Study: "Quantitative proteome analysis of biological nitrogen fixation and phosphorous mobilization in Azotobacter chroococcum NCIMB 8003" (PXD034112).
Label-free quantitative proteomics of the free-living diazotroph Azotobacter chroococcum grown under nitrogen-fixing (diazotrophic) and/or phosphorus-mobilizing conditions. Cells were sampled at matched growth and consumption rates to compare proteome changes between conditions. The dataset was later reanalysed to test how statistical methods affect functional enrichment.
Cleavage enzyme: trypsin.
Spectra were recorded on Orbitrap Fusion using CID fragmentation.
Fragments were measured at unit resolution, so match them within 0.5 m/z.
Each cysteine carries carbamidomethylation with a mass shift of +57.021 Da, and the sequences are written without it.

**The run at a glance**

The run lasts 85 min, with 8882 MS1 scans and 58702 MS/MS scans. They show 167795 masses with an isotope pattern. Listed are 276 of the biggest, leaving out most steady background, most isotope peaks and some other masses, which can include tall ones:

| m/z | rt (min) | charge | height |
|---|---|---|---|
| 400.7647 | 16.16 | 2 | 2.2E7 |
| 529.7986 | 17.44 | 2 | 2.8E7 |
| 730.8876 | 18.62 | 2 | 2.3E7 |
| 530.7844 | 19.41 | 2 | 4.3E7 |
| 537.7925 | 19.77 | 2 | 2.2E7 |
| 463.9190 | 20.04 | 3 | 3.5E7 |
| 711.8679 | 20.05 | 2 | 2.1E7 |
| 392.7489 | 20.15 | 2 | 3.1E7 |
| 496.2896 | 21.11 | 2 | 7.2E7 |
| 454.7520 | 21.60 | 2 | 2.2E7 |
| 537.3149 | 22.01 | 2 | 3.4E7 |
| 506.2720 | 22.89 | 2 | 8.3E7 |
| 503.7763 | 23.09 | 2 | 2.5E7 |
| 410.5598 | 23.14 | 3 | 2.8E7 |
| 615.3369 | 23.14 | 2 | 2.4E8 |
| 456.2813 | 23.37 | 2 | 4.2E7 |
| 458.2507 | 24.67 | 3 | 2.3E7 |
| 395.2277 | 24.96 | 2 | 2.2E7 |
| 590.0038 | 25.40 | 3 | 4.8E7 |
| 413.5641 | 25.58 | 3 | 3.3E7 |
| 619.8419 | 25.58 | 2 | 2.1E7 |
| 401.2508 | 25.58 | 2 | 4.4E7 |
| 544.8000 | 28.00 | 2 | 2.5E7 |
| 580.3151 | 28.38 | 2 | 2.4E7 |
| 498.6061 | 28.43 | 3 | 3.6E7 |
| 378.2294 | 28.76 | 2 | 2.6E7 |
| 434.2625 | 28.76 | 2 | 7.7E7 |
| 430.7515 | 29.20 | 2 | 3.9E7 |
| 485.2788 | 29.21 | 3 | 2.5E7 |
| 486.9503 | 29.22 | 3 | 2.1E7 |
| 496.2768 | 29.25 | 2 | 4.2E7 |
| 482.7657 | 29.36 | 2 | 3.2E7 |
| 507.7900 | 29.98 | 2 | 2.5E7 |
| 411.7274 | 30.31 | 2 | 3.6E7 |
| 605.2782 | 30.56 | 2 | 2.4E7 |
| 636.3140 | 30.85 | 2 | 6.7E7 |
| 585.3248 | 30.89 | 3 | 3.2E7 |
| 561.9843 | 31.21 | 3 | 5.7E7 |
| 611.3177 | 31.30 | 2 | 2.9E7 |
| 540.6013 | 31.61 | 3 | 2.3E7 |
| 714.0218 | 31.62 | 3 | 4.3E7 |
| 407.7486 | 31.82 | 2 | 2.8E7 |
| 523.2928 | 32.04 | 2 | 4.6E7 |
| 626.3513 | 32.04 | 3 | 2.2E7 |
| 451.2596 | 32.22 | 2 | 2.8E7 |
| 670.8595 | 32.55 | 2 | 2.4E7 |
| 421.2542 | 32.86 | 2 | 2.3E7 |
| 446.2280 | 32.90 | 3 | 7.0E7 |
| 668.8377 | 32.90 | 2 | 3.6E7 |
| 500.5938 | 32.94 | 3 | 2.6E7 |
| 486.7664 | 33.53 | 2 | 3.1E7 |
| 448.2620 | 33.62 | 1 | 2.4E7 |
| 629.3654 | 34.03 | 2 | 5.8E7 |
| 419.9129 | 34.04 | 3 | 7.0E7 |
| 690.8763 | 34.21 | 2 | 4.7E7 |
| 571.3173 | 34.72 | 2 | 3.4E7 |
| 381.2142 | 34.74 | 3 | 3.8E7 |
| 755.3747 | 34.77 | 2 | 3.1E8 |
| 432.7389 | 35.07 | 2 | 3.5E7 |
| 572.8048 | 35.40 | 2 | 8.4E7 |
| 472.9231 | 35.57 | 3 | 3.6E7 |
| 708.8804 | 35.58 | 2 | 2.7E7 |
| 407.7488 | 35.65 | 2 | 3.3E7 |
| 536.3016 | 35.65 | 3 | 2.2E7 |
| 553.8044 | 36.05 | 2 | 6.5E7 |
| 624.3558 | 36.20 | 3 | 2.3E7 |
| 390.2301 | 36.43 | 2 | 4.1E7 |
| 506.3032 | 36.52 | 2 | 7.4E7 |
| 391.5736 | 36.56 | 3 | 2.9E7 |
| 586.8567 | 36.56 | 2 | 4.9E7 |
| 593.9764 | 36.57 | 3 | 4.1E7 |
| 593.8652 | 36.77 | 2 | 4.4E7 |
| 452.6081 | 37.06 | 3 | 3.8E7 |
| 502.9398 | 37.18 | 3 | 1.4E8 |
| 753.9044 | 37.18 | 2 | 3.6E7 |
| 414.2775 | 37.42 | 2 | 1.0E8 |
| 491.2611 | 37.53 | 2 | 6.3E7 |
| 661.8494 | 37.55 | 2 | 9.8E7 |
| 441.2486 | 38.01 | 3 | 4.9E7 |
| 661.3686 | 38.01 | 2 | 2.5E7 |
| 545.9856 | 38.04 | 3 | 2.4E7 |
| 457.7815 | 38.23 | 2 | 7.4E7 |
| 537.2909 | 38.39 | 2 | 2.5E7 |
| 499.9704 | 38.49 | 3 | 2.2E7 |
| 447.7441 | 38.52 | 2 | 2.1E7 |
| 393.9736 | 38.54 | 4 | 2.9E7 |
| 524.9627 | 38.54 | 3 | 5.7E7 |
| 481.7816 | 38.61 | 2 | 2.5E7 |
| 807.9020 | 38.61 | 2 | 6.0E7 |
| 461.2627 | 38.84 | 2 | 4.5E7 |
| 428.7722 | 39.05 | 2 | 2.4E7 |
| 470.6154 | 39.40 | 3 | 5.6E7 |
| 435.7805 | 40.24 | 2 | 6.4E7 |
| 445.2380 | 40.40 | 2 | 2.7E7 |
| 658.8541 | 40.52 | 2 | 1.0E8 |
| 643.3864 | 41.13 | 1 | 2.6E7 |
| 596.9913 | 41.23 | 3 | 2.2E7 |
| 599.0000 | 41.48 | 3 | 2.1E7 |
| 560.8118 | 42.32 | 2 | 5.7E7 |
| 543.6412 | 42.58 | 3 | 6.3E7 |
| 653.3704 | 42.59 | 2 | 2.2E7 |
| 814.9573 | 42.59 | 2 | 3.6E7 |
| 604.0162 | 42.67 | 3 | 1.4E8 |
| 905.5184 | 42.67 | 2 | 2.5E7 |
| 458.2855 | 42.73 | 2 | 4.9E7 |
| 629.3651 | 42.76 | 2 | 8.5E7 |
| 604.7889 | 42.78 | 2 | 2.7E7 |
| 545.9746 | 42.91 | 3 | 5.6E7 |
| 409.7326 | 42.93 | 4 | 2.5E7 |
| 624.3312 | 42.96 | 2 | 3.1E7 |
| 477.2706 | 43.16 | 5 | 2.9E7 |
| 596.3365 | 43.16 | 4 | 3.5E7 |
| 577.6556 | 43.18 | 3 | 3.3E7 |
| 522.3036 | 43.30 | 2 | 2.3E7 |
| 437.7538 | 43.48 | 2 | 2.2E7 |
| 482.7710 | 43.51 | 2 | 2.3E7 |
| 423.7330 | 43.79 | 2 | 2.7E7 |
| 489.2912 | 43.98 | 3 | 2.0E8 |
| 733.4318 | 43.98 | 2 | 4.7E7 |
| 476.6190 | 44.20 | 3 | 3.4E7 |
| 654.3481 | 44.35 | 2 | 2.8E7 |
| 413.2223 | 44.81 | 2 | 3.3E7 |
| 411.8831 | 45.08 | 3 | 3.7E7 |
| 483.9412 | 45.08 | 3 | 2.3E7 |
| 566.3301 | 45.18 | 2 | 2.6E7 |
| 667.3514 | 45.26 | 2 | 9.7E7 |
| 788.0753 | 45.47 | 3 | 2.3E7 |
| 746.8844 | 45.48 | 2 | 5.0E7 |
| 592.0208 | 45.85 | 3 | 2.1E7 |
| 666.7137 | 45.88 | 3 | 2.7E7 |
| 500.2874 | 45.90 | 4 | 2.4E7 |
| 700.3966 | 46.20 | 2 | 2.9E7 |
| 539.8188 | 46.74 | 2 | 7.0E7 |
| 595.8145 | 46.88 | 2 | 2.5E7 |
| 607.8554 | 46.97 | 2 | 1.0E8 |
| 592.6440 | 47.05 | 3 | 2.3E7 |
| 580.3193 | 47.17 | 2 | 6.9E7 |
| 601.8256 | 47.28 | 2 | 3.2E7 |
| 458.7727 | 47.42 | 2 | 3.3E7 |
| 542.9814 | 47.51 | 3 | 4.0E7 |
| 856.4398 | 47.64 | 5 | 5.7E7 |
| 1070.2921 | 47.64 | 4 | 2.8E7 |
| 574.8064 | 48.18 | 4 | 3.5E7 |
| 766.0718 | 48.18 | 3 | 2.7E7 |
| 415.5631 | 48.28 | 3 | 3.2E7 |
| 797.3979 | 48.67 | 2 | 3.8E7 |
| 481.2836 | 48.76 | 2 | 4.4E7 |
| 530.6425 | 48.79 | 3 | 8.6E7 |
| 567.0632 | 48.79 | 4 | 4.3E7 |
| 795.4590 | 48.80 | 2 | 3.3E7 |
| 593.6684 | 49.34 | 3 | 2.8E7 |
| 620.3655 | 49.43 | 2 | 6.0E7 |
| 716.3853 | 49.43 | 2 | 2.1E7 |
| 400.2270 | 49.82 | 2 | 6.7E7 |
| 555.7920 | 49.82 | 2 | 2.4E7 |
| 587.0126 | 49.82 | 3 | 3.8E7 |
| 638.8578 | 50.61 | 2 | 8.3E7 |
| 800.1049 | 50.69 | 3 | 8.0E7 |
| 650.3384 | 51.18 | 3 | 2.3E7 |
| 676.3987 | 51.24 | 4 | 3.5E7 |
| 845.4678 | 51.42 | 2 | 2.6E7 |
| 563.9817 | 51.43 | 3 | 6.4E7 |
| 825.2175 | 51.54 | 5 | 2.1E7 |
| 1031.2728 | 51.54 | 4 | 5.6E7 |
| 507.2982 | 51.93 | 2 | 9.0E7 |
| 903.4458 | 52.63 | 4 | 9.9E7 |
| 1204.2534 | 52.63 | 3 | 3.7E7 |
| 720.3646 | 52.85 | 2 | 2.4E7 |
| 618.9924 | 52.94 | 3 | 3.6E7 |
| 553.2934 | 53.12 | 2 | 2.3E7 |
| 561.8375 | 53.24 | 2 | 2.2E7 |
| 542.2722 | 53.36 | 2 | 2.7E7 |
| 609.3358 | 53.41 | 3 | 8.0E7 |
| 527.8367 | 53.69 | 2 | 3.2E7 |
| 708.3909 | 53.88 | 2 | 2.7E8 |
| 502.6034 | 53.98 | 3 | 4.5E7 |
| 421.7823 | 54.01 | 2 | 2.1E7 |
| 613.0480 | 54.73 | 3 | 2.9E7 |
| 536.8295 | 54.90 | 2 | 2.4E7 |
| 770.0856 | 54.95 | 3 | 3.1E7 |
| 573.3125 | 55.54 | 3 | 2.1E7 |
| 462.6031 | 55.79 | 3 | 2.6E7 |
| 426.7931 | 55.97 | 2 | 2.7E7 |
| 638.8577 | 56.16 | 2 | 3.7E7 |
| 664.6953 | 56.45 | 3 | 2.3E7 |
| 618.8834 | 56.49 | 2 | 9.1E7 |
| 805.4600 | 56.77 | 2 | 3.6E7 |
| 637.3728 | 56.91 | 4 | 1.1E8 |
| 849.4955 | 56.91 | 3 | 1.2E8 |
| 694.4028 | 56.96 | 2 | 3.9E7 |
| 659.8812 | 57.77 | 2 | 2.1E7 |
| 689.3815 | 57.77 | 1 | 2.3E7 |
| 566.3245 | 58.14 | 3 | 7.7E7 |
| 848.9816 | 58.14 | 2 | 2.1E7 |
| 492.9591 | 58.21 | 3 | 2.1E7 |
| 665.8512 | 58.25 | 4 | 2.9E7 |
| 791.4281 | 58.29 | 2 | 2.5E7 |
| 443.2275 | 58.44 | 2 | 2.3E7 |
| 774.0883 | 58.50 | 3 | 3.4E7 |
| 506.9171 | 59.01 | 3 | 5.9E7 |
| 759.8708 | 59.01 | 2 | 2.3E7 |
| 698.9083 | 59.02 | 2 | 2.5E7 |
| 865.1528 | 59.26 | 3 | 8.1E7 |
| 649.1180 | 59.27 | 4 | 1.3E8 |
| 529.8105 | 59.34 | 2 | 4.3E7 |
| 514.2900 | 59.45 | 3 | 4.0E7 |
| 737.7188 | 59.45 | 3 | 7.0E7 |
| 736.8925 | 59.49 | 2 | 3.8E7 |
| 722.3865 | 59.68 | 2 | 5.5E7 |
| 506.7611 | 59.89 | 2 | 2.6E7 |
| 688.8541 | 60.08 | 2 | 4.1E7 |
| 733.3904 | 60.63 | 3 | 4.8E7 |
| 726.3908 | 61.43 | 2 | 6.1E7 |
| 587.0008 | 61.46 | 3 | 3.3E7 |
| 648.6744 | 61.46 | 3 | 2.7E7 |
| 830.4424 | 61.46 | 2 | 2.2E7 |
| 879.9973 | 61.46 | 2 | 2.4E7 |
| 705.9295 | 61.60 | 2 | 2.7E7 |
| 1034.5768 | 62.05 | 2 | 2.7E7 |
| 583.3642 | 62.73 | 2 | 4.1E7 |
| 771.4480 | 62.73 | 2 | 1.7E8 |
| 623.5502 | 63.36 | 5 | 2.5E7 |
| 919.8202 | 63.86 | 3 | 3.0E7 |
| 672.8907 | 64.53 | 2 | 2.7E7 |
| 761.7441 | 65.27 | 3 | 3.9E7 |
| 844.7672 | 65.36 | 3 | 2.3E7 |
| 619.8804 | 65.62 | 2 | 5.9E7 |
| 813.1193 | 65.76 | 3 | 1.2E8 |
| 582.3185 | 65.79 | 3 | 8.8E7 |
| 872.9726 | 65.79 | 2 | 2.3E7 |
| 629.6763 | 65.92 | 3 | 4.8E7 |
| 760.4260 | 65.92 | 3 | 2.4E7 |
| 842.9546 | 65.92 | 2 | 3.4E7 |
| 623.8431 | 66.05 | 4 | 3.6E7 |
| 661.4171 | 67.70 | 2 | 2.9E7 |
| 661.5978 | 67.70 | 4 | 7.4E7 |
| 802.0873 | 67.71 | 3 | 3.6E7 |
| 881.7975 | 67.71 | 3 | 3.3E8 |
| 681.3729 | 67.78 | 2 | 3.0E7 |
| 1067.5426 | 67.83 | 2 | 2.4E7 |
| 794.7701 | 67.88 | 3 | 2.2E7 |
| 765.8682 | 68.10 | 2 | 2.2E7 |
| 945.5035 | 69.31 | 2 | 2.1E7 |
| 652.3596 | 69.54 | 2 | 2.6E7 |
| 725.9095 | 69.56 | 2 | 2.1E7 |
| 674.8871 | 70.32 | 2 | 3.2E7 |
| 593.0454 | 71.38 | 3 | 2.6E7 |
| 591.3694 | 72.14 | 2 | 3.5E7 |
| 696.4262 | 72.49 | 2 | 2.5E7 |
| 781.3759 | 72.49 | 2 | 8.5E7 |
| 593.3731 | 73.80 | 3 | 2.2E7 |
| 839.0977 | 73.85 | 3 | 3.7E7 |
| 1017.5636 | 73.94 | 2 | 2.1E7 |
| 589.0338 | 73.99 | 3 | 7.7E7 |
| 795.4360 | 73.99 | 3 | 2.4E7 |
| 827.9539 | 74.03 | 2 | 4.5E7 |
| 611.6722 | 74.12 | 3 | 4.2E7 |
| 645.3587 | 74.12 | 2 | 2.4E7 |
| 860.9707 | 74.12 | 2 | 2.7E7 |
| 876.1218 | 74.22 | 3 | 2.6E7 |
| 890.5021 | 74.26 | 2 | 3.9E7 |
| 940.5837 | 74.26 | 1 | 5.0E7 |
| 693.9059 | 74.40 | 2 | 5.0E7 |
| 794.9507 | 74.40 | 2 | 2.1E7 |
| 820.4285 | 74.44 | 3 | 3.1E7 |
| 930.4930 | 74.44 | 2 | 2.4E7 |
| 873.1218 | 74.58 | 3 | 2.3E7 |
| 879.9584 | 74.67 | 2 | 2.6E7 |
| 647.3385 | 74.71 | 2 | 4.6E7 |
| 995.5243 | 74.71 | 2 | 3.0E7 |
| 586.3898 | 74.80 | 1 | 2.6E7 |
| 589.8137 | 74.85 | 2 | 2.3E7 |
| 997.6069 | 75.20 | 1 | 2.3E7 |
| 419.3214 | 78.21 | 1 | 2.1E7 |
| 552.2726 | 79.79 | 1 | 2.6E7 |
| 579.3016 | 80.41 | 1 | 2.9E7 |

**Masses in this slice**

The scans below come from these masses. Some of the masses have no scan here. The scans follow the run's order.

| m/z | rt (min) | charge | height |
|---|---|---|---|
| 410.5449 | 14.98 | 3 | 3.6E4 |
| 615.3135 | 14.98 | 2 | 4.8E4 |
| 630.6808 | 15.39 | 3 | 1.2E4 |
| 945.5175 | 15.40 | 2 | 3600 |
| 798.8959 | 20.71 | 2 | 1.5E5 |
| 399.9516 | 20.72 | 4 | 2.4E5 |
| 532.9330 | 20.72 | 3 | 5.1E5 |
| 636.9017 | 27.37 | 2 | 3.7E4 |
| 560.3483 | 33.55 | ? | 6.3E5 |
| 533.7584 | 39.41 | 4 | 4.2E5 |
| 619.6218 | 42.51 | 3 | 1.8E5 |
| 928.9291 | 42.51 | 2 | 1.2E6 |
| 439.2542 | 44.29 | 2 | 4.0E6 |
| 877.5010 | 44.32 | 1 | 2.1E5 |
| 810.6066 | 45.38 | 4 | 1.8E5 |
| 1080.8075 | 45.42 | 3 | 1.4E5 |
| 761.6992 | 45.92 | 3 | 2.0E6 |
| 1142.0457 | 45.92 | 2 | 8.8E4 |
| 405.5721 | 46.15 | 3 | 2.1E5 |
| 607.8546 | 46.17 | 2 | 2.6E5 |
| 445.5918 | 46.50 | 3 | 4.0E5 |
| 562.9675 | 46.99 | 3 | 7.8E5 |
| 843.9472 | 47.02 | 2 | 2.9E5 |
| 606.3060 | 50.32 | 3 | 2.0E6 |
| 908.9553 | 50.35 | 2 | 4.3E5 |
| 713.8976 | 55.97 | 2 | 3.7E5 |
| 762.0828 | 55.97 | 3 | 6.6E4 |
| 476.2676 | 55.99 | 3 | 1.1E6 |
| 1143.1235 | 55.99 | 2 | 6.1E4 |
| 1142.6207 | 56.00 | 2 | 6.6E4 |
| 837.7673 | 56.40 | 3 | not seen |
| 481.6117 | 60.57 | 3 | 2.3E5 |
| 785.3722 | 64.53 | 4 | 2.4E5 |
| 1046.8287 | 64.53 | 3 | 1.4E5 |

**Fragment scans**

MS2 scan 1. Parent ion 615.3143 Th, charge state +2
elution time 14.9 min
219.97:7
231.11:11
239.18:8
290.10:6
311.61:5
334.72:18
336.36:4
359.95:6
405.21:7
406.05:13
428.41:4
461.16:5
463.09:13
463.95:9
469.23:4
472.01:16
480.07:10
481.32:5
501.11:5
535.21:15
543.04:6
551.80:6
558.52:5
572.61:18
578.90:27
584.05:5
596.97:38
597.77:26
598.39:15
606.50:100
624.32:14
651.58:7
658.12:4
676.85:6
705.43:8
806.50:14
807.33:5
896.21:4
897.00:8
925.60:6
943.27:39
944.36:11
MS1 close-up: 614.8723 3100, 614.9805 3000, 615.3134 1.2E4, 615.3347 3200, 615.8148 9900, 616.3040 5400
Interpretation: TGKHTVAAECR, confident
Labelled peaks: 406.05 is b4-H2O | 535.21 is y4 | 606.50 is precursor-H2O++ | 624.32 is b6 | 705.43 is y6 | 806.50 is y7 | 807.33 is y7 13C | 943.27 is y8 | 944.36 is y8 13C

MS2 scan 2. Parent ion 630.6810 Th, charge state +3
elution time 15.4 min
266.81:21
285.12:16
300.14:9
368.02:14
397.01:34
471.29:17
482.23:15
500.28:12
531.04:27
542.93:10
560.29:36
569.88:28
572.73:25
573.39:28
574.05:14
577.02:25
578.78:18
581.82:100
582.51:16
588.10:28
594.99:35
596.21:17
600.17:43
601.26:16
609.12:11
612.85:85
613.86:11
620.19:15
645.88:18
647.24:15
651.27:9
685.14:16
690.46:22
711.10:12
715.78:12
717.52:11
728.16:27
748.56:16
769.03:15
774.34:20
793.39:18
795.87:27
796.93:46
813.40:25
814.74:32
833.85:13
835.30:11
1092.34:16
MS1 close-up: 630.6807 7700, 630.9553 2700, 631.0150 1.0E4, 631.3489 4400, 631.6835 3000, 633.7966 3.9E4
Interpretation: GGGQPNRPAQKAKEQPAR, fairly confident
Labelled peaks: 300.14 is b4 | 397.01 is b5 | 471.29 is y4 | 482.23 is b10++ | 531.04 is y14+++ | 572.73 is b12-H2O++ or b17+++ | 581.82 is b12++ | 600.17 is y5 | 601.26 is y5 13C | 645.88 is b13++ | 690.46 is y12++ | 728.16 is y6 | 774.34 is b15++ | 795.87 is y14++ | 835.30 is b9

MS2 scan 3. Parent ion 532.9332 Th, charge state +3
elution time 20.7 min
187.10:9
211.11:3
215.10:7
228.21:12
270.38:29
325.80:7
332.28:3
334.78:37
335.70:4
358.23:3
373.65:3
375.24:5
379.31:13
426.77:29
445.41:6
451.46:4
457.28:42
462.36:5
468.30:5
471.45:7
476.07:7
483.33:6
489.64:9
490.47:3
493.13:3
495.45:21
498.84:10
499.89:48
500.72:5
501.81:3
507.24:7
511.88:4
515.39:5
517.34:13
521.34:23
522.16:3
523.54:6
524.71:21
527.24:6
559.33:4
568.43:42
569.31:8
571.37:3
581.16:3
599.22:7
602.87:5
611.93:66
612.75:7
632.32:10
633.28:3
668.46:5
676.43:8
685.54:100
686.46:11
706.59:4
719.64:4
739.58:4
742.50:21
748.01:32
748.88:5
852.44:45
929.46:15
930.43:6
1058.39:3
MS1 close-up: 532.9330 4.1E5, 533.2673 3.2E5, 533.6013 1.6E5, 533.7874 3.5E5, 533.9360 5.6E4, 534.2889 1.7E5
Interpretation: LNFSHGSADEHRAR, confident
Labelled peaks: 211.11 is b2-NH3 | 228.21 is b2 | 270.38 is y4++ | 334.78 is y5++ | 358.23 is b3-NH3 | 375.24 is b3 | 379.31 is y10+++ | 457.28 is y12+++ | 471.45 is y8++ | 495.45 is y13+++ | 499.89 is y9++ | 521.34 is y4-H2O or b10-NH3++ | 568.43 is y10++ | 599.22 is b5 | 611.93 is y11++ | 668.46 is y5 | 685.54 is y12++ | 742.50 is y13++ | 929.46 is b9 | 930.43 is b9 13C | 1058.39 is b10

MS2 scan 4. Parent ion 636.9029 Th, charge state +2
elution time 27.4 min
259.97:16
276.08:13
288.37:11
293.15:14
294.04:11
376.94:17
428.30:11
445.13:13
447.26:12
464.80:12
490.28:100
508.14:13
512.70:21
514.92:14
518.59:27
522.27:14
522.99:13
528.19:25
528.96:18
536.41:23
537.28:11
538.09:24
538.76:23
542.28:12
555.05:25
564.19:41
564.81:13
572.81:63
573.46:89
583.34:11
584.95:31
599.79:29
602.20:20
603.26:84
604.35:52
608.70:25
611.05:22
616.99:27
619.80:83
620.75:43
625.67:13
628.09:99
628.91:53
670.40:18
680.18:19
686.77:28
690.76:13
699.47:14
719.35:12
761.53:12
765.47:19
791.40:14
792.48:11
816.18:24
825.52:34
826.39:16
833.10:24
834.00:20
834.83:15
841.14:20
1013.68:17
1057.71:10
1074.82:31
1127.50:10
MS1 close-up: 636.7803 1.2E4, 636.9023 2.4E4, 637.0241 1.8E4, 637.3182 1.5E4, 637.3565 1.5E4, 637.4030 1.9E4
Interpretation: VVTFRPGQKLK, doubtful
Labelled peaks: 447.26 is b4 | 538.09 is y9++ | 564.19 is b10++ | 573.46 is y5 | 603.26 is b5 | 628.09 is precursor-H2O++ | 670.40 is y6 | 1013.68 is b9 | 1057.71 is y9-NH3 | 1074.82 is y9

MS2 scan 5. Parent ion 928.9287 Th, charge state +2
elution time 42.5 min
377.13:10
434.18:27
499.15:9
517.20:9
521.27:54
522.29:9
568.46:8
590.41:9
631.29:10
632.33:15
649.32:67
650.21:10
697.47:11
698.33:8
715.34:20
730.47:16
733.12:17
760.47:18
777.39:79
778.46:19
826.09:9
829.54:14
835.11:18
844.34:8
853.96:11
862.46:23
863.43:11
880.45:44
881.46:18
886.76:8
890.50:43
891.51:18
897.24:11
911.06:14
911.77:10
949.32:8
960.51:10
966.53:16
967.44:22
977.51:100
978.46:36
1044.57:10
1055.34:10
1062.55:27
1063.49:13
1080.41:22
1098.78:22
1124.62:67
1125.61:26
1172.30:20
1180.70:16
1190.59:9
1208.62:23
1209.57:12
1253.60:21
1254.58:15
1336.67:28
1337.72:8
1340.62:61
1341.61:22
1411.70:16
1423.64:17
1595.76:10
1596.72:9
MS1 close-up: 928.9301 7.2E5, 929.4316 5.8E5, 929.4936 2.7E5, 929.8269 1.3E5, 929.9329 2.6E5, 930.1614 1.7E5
Interpretation: STQEASEFSLQQSGDSR, confident
Labelled peaks: 377.13 is y3 | 434.18 is y4 | 499.15 is b5-H2O | 517.20 is b5 | 521.27 is y5 | 522.29 is y5 13C | 631.29 is y6-H2O | 632.33 is y6-NH3 | 649.32 is y6 | 650.21 is y6 13C | 715.34 is b7-H2O | 777.39 is y7 | 778.46 is y7 13C | 835.11 is y15++ | 862.46 is b8-H2O | 863.43 is b8-H2O 13C | 880.45 is b8 | 881.46 is b8 13C | 890.50 is y8 | 891.51 is y8 13C | 960.51 is y9-NH3 | 967.44 is b9 | 977.51 is y9 | 978.46 is y9 13C | 1062.55 is b10-H2O | 1080.41 is b10 | 1124.62 is y10 | 1125.61 is y10 13C | 1190.59 is b11-H2O | 1208.62 is b11 | 1209.57 is b11 13C | 1253.60 is y11 | 1254.58 is y11 13C | 1336.67 is b12 | 1337.72 is b12 13C | 1340.62 is y12 | 1341.61 is y12 13C | 1411.70 is y13 | 1423.64 is b13 | 1595.76 is b15 | 1596.72 is b15 13C

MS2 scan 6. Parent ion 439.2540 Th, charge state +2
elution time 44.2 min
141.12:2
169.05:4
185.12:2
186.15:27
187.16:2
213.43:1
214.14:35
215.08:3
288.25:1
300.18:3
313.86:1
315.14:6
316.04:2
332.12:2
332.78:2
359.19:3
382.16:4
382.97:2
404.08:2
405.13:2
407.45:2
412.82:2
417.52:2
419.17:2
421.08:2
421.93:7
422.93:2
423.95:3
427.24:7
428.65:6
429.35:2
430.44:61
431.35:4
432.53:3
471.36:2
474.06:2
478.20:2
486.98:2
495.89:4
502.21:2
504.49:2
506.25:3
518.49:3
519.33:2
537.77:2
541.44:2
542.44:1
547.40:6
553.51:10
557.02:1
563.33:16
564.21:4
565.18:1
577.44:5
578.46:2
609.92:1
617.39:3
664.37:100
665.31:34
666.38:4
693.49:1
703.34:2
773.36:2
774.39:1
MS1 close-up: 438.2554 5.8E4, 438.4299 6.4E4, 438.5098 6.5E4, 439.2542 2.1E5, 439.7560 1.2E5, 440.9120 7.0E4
Interpretation: NVTGFALR, confident
Labelled peaks: 186.15 is a2 | 214.14 is b2 | 315.14 is b3 | 359.19 is y3 | 430.44 is precursor-H2O++ | 506.25 is y4 | 563.33 is y5 | 564.21 is y5 13C | 664.37 is y6 | 665.31 is y6 13C

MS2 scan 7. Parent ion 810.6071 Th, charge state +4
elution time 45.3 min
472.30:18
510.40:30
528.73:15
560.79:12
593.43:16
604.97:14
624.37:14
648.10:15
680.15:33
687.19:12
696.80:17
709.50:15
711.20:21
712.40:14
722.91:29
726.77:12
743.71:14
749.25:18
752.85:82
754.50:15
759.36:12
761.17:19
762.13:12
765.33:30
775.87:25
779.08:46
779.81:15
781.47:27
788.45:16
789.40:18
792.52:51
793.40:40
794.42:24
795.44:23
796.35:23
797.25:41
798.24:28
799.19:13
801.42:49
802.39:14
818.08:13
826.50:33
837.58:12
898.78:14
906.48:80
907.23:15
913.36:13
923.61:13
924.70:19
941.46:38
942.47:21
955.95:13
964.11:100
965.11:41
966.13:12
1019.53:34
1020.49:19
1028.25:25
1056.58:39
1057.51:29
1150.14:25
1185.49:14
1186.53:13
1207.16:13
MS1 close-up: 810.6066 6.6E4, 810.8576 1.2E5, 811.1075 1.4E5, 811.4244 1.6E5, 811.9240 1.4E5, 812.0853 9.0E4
Interpretation: VPLEANSTEDEQDCFSDNTHNAHFYNGK, fairly confident
Labelled peaks: 510.40 is b5 | 624.37 is b6 | 709.50 is y12++ | 752.85 is y13++ | 765.33 is y6 | 826.50 is y14++ | 906.48 is y15++ | 941.46 is b9 | 942.47 is b9 13C | 964.11 is y16++ | 1028.25 is y17++ | 1056.58 is b10 | 1057.51 is b10 13C | 1150.14 is y19++ | 1185.49 is b11 | 1186.53 is b11 13C

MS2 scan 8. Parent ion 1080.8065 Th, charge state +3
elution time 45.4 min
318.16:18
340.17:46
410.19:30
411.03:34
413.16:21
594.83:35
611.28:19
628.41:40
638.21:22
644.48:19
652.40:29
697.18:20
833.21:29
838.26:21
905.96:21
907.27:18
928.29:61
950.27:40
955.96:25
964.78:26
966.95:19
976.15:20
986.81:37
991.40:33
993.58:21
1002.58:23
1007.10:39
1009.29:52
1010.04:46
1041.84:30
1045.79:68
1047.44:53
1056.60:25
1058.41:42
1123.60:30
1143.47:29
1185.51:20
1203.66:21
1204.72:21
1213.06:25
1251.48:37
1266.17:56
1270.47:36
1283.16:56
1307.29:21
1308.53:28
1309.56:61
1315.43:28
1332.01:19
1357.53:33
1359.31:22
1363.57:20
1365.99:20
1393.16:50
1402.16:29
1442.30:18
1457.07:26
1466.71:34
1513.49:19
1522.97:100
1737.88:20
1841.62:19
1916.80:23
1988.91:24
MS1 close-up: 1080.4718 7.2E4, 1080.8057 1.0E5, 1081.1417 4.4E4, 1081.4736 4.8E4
Interpretation: VPLEANSTEDEQDCFSDNTHNAHFYNGK with an M+1 precursor, tentative; else VPLEANSTEDEQDCFSDN[+0.9840]THNAHFYNGK, doubtful
A deamidated peptide is hard to tell from a heavier isotope of the unmodified one.
Labelled peaks, taking the likeliest candidate: 318.16 is y3 | 594.83 is y10++ | 611.28 is y5-NH3 | 628.41 is y5 | 950.27 is y8 | 1047.44 is y27+++ | 1056.60 is b10 | 1185.51 is b11 | 1308.53 is y22++ | 1365.99 is y23++ | 1457.07 is y25-NH3++ or y25-H2O++

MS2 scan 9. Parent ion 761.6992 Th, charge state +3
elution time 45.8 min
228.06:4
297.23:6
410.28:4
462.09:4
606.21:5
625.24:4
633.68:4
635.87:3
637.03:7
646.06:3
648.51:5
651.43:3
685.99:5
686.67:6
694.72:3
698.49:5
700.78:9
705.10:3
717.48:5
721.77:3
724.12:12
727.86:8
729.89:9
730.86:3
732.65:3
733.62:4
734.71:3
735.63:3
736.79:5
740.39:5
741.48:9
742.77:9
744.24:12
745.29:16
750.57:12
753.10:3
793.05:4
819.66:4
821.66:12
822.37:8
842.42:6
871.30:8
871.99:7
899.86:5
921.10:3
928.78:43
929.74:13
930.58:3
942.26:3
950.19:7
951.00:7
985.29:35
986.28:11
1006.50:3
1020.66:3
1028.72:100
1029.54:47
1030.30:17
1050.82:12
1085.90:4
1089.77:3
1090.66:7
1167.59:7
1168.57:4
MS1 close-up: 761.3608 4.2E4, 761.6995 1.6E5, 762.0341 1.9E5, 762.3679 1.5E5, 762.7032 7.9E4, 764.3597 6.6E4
Interpretation: NISIDVCSECHPFYTGKQK, doubtful; else NLSIDVCSECHPFYTGKQK, doubtful; else NISLDVCSECHPFYTGKQK, doubtful; else NLSLDVCSECHPFYTGKQK, doubtful
The I/L forms fit the peaks equally well.
Labelled peaks, taking the likeliest candidate: 228.06 is b2 | 297.23 is b3-H2O | 410.28 is b4-H2O | 724.12 is y18+++ or y6 | 741.48 is y12++ | 821.66 is y13++ | 928.78 is y15++ | 985.29 is y16++ | 1028.72 is y17++

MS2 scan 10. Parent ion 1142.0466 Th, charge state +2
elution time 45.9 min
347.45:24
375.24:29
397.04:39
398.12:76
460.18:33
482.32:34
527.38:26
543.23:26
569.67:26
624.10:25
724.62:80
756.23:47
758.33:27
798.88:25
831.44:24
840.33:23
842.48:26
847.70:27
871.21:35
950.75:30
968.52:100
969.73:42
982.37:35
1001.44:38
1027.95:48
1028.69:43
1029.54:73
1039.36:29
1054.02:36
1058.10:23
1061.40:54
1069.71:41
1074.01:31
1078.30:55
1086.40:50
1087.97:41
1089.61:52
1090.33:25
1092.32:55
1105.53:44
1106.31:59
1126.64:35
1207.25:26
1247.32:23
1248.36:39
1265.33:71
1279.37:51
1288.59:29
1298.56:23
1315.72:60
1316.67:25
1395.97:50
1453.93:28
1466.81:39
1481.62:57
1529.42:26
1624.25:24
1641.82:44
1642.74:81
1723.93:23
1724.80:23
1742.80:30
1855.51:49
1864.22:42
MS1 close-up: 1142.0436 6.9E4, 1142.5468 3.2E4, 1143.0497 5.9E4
Interpretation: NISIDVCSECHPFYTGKQK, doubtful; else NLSIDVCSECHPFYTGKQK, doubtful; else NISLDVCSECHPFYTGKQK, doubtful; else NLSLDVCSECHPFYTGKQK, doubtful
The I/L forms fit the peaks equally well.
Labelled peaks, taking the likeliest candidate: 460.18 is y4 | 543.23 is b5 | 724.62 is y6 | 968.52 is y8 | 1028.69 is y17++ | 1105.53 is y9 | 1265.33 is y10 | 1298.56 is b11-NH3 | 1315.72 is b11 | 1316.67 is b11 13C | 1481.62 is y12 | 1641.82 is y13 | 1855.51 is y15

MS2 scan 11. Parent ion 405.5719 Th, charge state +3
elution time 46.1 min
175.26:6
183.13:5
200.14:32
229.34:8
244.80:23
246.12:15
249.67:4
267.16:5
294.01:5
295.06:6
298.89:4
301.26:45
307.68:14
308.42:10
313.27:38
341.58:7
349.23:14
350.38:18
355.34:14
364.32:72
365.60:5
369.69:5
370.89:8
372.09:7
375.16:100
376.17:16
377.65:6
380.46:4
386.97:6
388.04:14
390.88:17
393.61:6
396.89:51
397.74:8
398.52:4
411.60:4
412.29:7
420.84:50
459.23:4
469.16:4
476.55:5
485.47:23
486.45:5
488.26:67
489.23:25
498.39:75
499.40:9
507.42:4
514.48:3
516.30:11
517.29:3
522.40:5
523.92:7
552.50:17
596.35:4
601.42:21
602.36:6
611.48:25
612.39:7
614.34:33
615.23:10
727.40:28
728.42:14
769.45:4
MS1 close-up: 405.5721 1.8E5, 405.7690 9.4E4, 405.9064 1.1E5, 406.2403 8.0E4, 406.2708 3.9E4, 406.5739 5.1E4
Interpretation: SRGALELLEAR, confident
Labelled peaks: 175.26 is y1 | 244.80 is y4++ | 246.12 is y2 | 301.26 is y5++ or b3 | 307.68 is b6++ | 355.34 is b7-H2O++ | 364.32 is b7++ | 375.16 is y3 | 376.17 is y3 13C | 420.84 is b8++ | 485.47 is b9++ | 488.26 is y4 | 489.23 is y4 13C | 596.35 is b6-H2O | 601.42 is y5 | 602.36 is y5 13C | 614.34 is b6 | 615.23 is b6 13C | 727.40 is b7 | 728.42 is b7 13C

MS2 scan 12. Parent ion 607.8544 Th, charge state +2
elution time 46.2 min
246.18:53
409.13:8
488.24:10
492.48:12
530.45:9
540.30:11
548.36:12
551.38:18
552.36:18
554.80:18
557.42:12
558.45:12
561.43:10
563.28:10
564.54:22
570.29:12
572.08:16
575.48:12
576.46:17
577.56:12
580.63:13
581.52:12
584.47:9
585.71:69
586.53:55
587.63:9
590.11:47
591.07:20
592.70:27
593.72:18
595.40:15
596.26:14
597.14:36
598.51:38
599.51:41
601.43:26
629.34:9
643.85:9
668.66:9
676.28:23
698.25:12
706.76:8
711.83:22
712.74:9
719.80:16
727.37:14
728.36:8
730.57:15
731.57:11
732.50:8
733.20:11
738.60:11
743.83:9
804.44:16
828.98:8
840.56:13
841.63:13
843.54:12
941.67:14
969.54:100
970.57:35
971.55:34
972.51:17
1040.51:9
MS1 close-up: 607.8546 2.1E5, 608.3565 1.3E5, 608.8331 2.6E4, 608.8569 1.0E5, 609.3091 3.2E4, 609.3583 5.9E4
The same neutral mass as scan 11, at another charge and at about the same time. The peaks in common include that scan's b7, y2, y4 and y5.
Interpretation: SRGALELLEAR, confident
Labelled peaks: 246.18 is y2 | 488.24 is y4 | 564.54 is y10++ | 598.51 is precursor-H2O++ | 601.43 is y5 | 727.37 is b7 | 728.36 is b7 13C | 730.57 is y6 | 840.56 is b8 | 843.54 is y7 | 969.54 is b9 | 970.57 is b9 13C | 971.55 is y9 | 972.51 is y9 13C | 1040.51 is b10

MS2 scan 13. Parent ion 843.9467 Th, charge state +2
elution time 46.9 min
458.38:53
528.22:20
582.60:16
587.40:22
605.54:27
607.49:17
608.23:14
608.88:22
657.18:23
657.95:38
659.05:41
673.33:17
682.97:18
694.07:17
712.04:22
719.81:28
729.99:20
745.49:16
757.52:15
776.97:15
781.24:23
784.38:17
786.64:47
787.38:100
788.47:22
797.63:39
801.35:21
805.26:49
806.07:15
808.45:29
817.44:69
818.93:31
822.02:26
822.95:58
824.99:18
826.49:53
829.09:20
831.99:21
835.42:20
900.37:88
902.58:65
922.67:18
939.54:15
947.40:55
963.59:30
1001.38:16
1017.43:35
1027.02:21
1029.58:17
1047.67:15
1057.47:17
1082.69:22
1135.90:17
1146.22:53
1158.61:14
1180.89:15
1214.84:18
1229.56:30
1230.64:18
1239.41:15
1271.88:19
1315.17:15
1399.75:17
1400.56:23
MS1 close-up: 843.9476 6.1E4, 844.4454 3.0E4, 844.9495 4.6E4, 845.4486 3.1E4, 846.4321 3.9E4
Interpretation: LRELGSEDEAEAVLR, fairly confident
Labelled peaks: 458.38 is y4 | 587.40 is y5 | 787.38 is y7 | 788.47 is y7 13C | 900.37 is b8 | 902.58 is y8 | 1029.58 is b9 | 1229.56 is b11 | 1230.64 is b11 13C | 1399.75 is b13

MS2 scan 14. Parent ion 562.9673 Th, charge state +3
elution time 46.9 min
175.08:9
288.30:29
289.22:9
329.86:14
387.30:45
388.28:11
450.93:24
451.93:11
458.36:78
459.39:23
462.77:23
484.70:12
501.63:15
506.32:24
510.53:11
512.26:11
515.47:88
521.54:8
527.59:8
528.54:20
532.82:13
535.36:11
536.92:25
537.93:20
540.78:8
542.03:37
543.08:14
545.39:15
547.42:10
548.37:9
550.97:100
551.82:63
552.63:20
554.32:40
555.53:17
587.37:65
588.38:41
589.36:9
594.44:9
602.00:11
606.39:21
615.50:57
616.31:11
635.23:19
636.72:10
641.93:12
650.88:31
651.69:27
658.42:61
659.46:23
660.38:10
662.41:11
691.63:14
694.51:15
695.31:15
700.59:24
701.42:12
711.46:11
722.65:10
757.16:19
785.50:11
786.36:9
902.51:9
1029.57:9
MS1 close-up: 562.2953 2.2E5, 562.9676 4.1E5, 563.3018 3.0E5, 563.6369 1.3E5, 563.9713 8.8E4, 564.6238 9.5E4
The same neutral mass as scan 13, in a different charge state and at about the same time. The peaks in common include scan 13's b9, y4, y5 and y8.
Interpretation: LRELGSEDEAEAVLR, confident
Labelled peaks: 175.08 is y1 | 288.30 is y2 | 329.86 is y6++ | 387.30 is y3 | 388.28 is y3 13C | 450.93 is b8++ | 458.36 is y4 | 459.39 is y4 13C | 506.32 is b9-H2O++ | 512.26 is b4 | 515.47 is b9++ | 542.03 is b10-H2O++ | 550.97 is b10++ | 587.37 is y5 | 606.39 is b11-H2O++ | 615.50 is b11++ | 641.93 is b12-H2O++ | 650.88 is b12++ | 658.42 is y6 | 659.46 is y6 13C | 700.59 is b13++ or y13-H2O++ | 757.16 is b14++ | 785.50 is b7 | 902.51 is y8 | 1029.57 is b9

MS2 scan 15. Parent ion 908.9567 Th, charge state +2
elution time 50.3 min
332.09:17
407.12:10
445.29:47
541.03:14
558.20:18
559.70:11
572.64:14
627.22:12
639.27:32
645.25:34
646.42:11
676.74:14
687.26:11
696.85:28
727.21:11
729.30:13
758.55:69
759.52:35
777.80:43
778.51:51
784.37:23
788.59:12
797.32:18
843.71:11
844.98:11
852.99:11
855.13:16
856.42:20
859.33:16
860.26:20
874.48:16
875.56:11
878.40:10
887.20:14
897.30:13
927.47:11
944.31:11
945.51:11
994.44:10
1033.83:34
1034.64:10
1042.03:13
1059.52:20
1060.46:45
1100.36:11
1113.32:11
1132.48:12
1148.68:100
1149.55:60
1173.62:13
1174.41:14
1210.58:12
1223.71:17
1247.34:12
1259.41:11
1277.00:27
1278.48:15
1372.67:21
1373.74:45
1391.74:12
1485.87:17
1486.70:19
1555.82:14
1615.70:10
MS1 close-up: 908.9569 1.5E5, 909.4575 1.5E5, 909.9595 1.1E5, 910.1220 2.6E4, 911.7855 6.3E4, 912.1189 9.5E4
Interpretation: VYYDKDCDLSIIQGK, confident
Labelled peaks: 332.09 is y3 | 445.29 is y4 | 558.20 is y5 | 639.27 is y11++ | 645.25 is y6 | 646.42 is y6 13C | 758.55 is y7 | 759.52 is y7 13C | 777.80 is y13++ | 784.37 is b6 | 927.47 is b7-NH3 | 944.31 is b7 | 1033.83 is y9 | 1034.64 is y9 13C | 1059.52 is b8 | 1148.68 is y10 | 1149.55 is y10 13C | 1259.41 is b10 | 1372.67 is b11 | 1391.74 is y12 | 1485.87 is b12 | 1486.70 is b12 13C

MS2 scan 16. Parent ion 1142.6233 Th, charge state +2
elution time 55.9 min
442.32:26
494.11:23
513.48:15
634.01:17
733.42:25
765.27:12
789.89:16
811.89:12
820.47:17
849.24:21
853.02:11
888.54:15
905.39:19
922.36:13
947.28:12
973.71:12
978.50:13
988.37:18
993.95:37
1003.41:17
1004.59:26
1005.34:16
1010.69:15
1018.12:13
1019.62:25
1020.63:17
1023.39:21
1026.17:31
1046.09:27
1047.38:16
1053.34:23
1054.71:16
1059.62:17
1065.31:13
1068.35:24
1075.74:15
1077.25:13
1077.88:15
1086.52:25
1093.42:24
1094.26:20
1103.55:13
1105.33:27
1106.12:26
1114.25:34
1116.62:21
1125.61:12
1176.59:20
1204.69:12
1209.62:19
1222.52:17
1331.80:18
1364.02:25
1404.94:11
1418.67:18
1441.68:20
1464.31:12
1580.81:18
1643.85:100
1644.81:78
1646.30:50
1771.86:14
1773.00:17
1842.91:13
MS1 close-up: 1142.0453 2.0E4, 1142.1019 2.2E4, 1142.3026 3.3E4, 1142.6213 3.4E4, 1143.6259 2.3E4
Interpretation: SLQLAQPQSQQATGLYQPVAR, confident
Labelled peaks: 442.32 is y4 or b4 | 513.48 is b5 | 733.42 is y6 | 978.50 is y18++ | 1004.59 is y9 | 1075.74 is y10 | 1209.62 is b11 | 1331.80 is y12 | 1418.67 is y13 | 1643.85 is y15 | 1644.81 is y15 13C | 1771.86 is y16 | 1773.00 is y16 13C | 1842.91 is y17 or b17

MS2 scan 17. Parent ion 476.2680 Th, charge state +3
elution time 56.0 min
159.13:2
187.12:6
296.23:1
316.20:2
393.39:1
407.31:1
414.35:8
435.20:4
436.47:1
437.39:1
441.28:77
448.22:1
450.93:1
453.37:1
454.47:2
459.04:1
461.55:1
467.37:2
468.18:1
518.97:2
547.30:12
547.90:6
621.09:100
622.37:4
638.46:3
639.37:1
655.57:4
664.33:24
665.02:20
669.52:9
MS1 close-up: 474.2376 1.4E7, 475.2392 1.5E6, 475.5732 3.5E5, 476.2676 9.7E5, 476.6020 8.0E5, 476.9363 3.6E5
Interpretation: VSFGEFALKSVSR, confident
Labelled peaks: 187.12 is b2 | 414.35 is y11+++ | 547.30 is y10++ | 621.09 is y11++ | 655.57 is y12-H2O++ | 664.33 is y12++

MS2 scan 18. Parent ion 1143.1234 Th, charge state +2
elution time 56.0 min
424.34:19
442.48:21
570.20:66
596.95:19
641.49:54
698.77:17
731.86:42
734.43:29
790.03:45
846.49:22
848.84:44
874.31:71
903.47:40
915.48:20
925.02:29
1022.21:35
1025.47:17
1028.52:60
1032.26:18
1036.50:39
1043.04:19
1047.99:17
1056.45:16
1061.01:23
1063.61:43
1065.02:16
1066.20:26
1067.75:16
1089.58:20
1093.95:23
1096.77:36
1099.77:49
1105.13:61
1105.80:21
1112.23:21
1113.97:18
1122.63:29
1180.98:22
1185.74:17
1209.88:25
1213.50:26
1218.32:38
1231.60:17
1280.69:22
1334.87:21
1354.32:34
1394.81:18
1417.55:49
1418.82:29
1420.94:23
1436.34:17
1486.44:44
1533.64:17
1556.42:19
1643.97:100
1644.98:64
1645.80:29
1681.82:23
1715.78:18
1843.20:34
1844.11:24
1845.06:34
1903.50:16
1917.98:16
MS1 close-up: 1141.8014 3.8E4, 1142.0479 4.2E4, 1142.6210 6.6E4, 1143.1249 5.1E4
Interpretation: SLQLAQPQSQQATGLYQPVAR with an M+1 precursor, confident
Labelled peaks: 424.34 is b4-H2O or y4-H2O | 442.48 is y4 or b4 | 570.20 is y5 | 641.49 is b6 | 846.49 is y7 | 903.47 is y8 | 1043.04 is y19++ | 1063.61 is b10-H2O | 1185.74 is y11-H2O | 1209.88 is b11 | 1280.69 is b12 | 1418.82 is y13 | 1420.94 is b14-H2O | 1643.97 is y15 | 1644.98 is y15 13C | 1843.20 is y17 | 1844.11 is y17 13C

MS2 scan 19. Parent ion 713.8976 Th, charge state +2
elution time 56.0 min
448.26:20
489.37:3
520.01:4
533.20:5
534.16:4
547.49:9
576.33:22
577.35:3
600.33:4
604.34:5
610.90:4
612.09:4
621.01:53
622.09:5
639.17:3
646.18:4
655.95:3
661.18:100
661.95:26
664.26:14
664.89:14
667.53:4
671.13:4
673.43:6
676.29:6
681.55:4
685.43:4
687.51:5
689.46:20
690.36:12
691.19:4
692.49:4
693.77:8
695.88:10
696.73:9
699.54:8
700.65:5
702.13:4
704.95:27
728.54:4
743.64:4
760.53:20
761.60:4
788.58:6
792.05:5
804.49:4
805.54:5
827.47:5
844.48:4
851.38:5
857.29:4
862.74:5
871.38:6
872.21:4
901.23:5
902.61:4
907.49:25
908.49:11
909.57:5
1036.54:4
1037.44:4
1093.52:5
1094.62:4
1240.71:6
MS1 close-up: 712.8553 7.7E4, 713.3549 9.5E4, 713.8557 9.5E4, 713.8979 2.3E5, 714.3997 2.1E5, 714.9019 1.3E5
The same neutral mass as scan 17, at another charge and at about the same time. Recurring here: scan 17's y10++, y11++ and y12++.
Interpretation: VSFGEFALKSVSR, confident
Labelled peaks: 448.26 is y4 | 547.49 is y10++ | 576.33 is y5 | 577.35 is y5 13C | 621.01 is y11++ | 664.26 is y12++ | 689.46 is y6 | 690.36 is y6 13C | 704.95 is precursor-H2O++ | 760.53 is y7 | 761.60 is y7 13C | 851.38 is b8 | 907.49 is y8 | 908.49 is y8 13C | 1036.54 is y9 | 1093.52 is y10 | 1094.62 is y10 13C | 1240.71 is y11

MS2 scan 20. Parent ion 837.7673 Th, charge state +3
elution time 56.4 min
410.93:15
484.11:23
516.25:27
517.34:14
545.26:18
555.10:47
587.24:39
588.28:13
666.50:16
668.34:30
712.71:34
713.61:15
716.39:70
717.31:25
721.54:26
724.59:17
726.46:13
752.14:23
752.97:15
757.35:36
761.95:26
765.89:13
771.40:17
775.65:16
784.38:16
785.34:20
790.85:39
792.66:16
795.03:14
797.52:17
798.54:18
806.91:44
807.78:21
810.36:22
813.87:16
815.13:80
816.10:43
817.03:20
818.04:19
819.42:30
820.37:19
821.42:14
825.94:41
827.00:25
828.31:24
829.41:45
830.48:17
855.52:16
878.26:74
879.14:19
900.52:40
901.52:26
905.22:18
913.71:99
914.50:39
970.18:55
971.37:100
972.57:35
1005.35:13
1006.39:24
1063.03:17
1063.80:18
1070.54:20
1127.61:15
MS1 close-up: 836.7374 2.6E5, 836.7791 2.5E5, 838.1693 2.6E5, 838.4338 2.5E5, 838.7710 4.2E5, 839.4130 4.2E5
Interpretation: EEQDALAAASQQKAVAAIEAGHFR, confident
Labelled peaks: 484.11 is b4-H2O | 516.25 is y4 | 587.24 is y5 | 588.28 is y5 13C | 716.39 is y6 | 717.31 is y6 13C | 721.54 is b14++ | 757.35 is b7 | 761.95 is b15-H2O++ | 797.52 is b16-H2O++ | 810.36 is b8-H2O | 828.31 is b8 | 829.41 is y7 | 830.48 is y7 13C | 878.26 is y17++ | 900.52 is y8 | 901.52 is y8 13C | 913.71 is y18++ | 970.18 is y19++ | 971.37 is y9 | 1063.03 is y21++ | 1070.54 is y10

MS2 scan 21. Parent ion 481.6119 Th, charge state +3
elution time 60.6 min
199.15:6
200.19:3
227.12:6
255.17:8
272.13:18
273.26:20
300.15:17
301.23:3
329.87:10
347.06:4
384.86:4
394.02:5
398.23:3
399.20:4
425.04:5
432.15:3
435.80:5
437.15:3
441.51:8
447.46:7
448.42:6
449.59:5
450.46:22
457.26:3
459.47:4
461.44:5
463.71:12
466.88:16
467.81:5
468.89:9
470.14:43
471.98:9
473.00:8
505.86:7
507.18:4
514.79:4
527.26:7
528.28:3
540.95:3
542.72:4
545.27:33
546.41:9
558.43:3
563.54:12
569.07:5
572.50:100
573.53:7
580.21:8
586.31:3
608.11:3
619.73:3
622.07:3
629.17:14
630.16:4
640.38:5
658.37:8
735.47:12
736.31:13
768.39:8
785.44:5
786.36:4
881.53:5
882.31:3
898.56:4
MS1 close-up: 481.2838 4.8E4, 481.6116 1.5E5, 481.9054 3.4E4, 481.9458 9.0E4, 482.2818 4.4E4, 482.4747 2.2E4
Interpretation: WLDELKLPTTAR, confident
Labelled peaks: 272.13 is a2 | 273.26 is y5++ | 300.15 is b2 | 329.87 is y6++ | 347.06 is y3 | 450.46 is y8++ | 514.79 is y9++ | 545.27 is y5 | 546.41 is y5 13C | 563.54 is y10-H2O++ | 572.50 is y10++ | 629.17 is y11++ | 658.37 is y6 | 785.44 is b6 | 898.56 is b7

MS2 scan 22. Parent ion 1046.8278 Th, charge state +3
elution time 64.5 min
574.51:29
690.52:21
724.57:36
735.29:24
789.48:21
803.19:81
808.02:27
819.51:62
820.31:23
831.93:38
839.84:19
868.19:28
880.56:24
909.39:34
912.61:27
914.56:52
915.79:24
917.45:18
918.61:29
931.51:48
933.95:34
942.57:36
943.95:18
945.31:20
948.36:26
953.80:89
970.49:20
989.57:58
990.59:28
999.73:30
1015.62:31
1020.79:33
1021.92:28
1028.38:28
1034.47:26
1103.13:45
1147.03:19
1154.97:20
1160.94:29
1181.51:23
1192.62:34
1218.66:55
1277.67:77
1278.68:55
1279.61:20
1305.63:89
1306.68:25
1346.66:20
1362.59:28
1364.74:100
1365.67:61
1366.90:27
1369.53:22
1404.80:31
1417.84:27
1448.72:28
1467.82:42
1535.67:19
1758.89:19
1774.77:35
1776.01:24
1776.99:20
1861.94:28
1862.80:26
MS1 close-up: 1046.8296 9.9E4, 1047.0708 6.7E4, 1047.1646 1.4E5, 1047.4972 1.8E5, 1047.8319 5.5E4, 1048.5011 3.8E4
Interpretation: FWRVDDDEELGQNGISPFDDNDKDALK, fairly confident
Labelled peaks: 574.51 is y5 | 803.19 is b13++ | 819.51 is b6 | 917.45 is y17++ or b7-NH3 | 918.61 is y8 | 931.51 is b16++ | 1103.13 is y20++ | 1160.94 is y21++ | 1192.62 is b9 | 1277.67 is y11 | 1278.68 is y11 13C | 1305.63 is b10 | 1306.68 is b10 13C | 1346.66 is y12-H2O | 1362.59 is b11 | 1364.74 is y12 | 1365.67 is y12 13C | 1404.80 is b24++ | 1758.89 is y16-H2O | 1774.77 is b15 | 1861.94 is b16 | 1862.80 is b16 13C

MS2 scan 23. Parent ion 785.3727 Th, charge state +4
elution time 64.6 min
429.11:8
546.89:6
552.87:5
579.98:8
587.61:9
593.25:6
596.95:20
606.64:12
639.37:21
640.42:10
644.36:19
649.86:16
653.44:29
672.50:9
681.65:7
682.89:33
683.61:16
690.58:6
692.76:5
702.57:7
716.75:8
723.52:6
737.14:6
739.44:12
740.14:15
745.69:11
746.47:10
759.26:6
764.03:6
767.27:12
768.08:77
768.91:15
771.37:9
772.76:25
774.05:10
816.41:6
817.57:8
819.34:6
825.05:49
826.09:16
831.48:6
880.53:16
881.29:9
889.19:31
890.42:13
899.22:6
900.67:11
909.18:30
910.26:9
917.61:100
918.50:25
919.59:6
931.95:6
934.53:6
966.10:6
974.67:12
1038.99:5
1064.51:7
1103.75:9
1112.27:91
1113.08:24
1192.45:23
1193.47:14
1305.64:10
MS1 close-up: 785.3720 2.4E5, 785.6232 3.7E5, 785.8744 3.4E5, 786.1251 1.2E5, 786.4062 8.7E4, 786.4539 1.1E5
The same neutral mass as scan 22, in a different charge state and at about the same time. The peaks in common include scan 22's b6, b9 and b10.
Interpretation: FWRVDDDEELGQNGISPFDDNDKDALK, fairly confident
Labelled peaks: 593.25 is y16+++ | 596.95 is b9++ | 639.37 is y11++ | 649.86 is y18+++ | 653.44 is b10++ | 682.89 is y12++ | 692.76 is y19+++ | 739.44 is y13++ | 768.08 is y14++ | 819.34 is b6 | 825.05 is y15++ | 831.48 is b14++ | 889.19 is y16++ | 917.61 is y17++ | 934.53 is b7 | 1192.45 is b9 | 1193.47 is b9 13C | 1305.64 is b10

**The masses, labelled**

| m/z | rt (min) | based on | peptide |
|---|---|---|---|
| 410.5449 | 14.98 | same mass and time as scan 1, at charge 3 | TGKHTVAAECR |
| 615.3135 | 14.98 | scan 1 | TGKHTVAAECR |
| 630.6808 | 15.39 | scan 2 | GGGQPNRPAQKAKEQPAR |
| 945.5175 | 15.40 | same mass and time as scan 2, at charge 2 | GGGQPNRPAQKAKEQPAR |
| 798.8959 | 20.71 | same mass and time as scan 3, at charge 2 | LNFSHGSADEHRAR |
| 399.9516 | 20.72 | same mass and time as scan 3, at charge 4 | LNFSHGSADEHRAR |
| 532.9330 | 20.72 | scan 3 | LNFSHGSADEHRAR |
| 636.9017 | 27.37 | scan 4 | VVTFRPGQKLK (only a guess) |
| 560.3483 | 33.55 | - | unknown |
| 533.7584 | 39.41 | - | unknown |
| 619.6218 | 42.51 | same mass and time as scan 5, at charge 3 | STQEASEFSLQQSGDSR |
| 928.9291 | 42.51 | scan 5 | STQEASEFSLQQSGDSR |
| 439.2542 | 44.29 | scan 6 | NVTGFALR |
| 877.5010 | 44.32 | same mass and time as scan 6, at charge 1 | NVTGFALR |
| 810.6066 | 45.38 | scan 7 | VPLEANSTEDEQDCFSDNTHNAHFYNGK |
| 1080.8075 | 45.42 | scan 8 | VPLEANSTEDEQDCFSDNTHNAHFYNGK with an M+1 precursor (uncertain) |
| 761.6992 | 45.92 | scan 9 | NISIDVCSECHPFYTGKQK (I or L uncertain) |
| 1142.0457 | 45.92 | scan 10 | NISIDVCSECHPFYTGKQK (I or L uncertain) |
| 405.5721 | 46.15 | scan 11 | SRGALELLEAR |
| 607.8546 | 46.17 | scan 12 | SRGALELLEAR |
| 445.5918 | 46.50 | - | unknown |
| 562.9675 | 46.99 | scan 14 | LRELGSEDEAEAVLR |
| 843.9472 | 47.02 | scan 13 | LRELGSEDEAEAVLR |
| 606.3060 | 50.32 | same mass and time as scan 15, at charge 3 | VYYDKDCDLSIIQGK |
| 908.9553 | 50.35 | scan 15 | VYYDKDCDLSIIQGK |
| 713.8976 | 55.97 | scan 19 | VSFGEFALKSVSR |
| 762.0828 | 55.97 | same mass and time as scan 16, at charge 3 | SLQLAQPQSQQATGLYQPVAR |
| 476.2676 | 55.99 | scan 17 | VSFGEFALKSVSR |
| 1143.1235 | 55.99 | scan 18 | SLQLAQPQSQQATGLYQPVAR with an M+1 precursor |
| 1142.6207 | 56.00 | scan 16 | SLQLAQPQSQQATGLYQPVAR |
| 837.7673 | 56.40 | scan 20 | EEQDALAAASQQKAVAAIEAGHFR |
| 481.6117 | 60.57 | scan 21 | WLDELKLPTTAR |
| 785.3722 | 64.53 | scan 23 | FWRVDDDEELGQNGISPFDDNDKDALK |
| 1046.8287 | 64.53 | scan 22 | FWRVDDDEELGQNGISPFDDNDKDALK |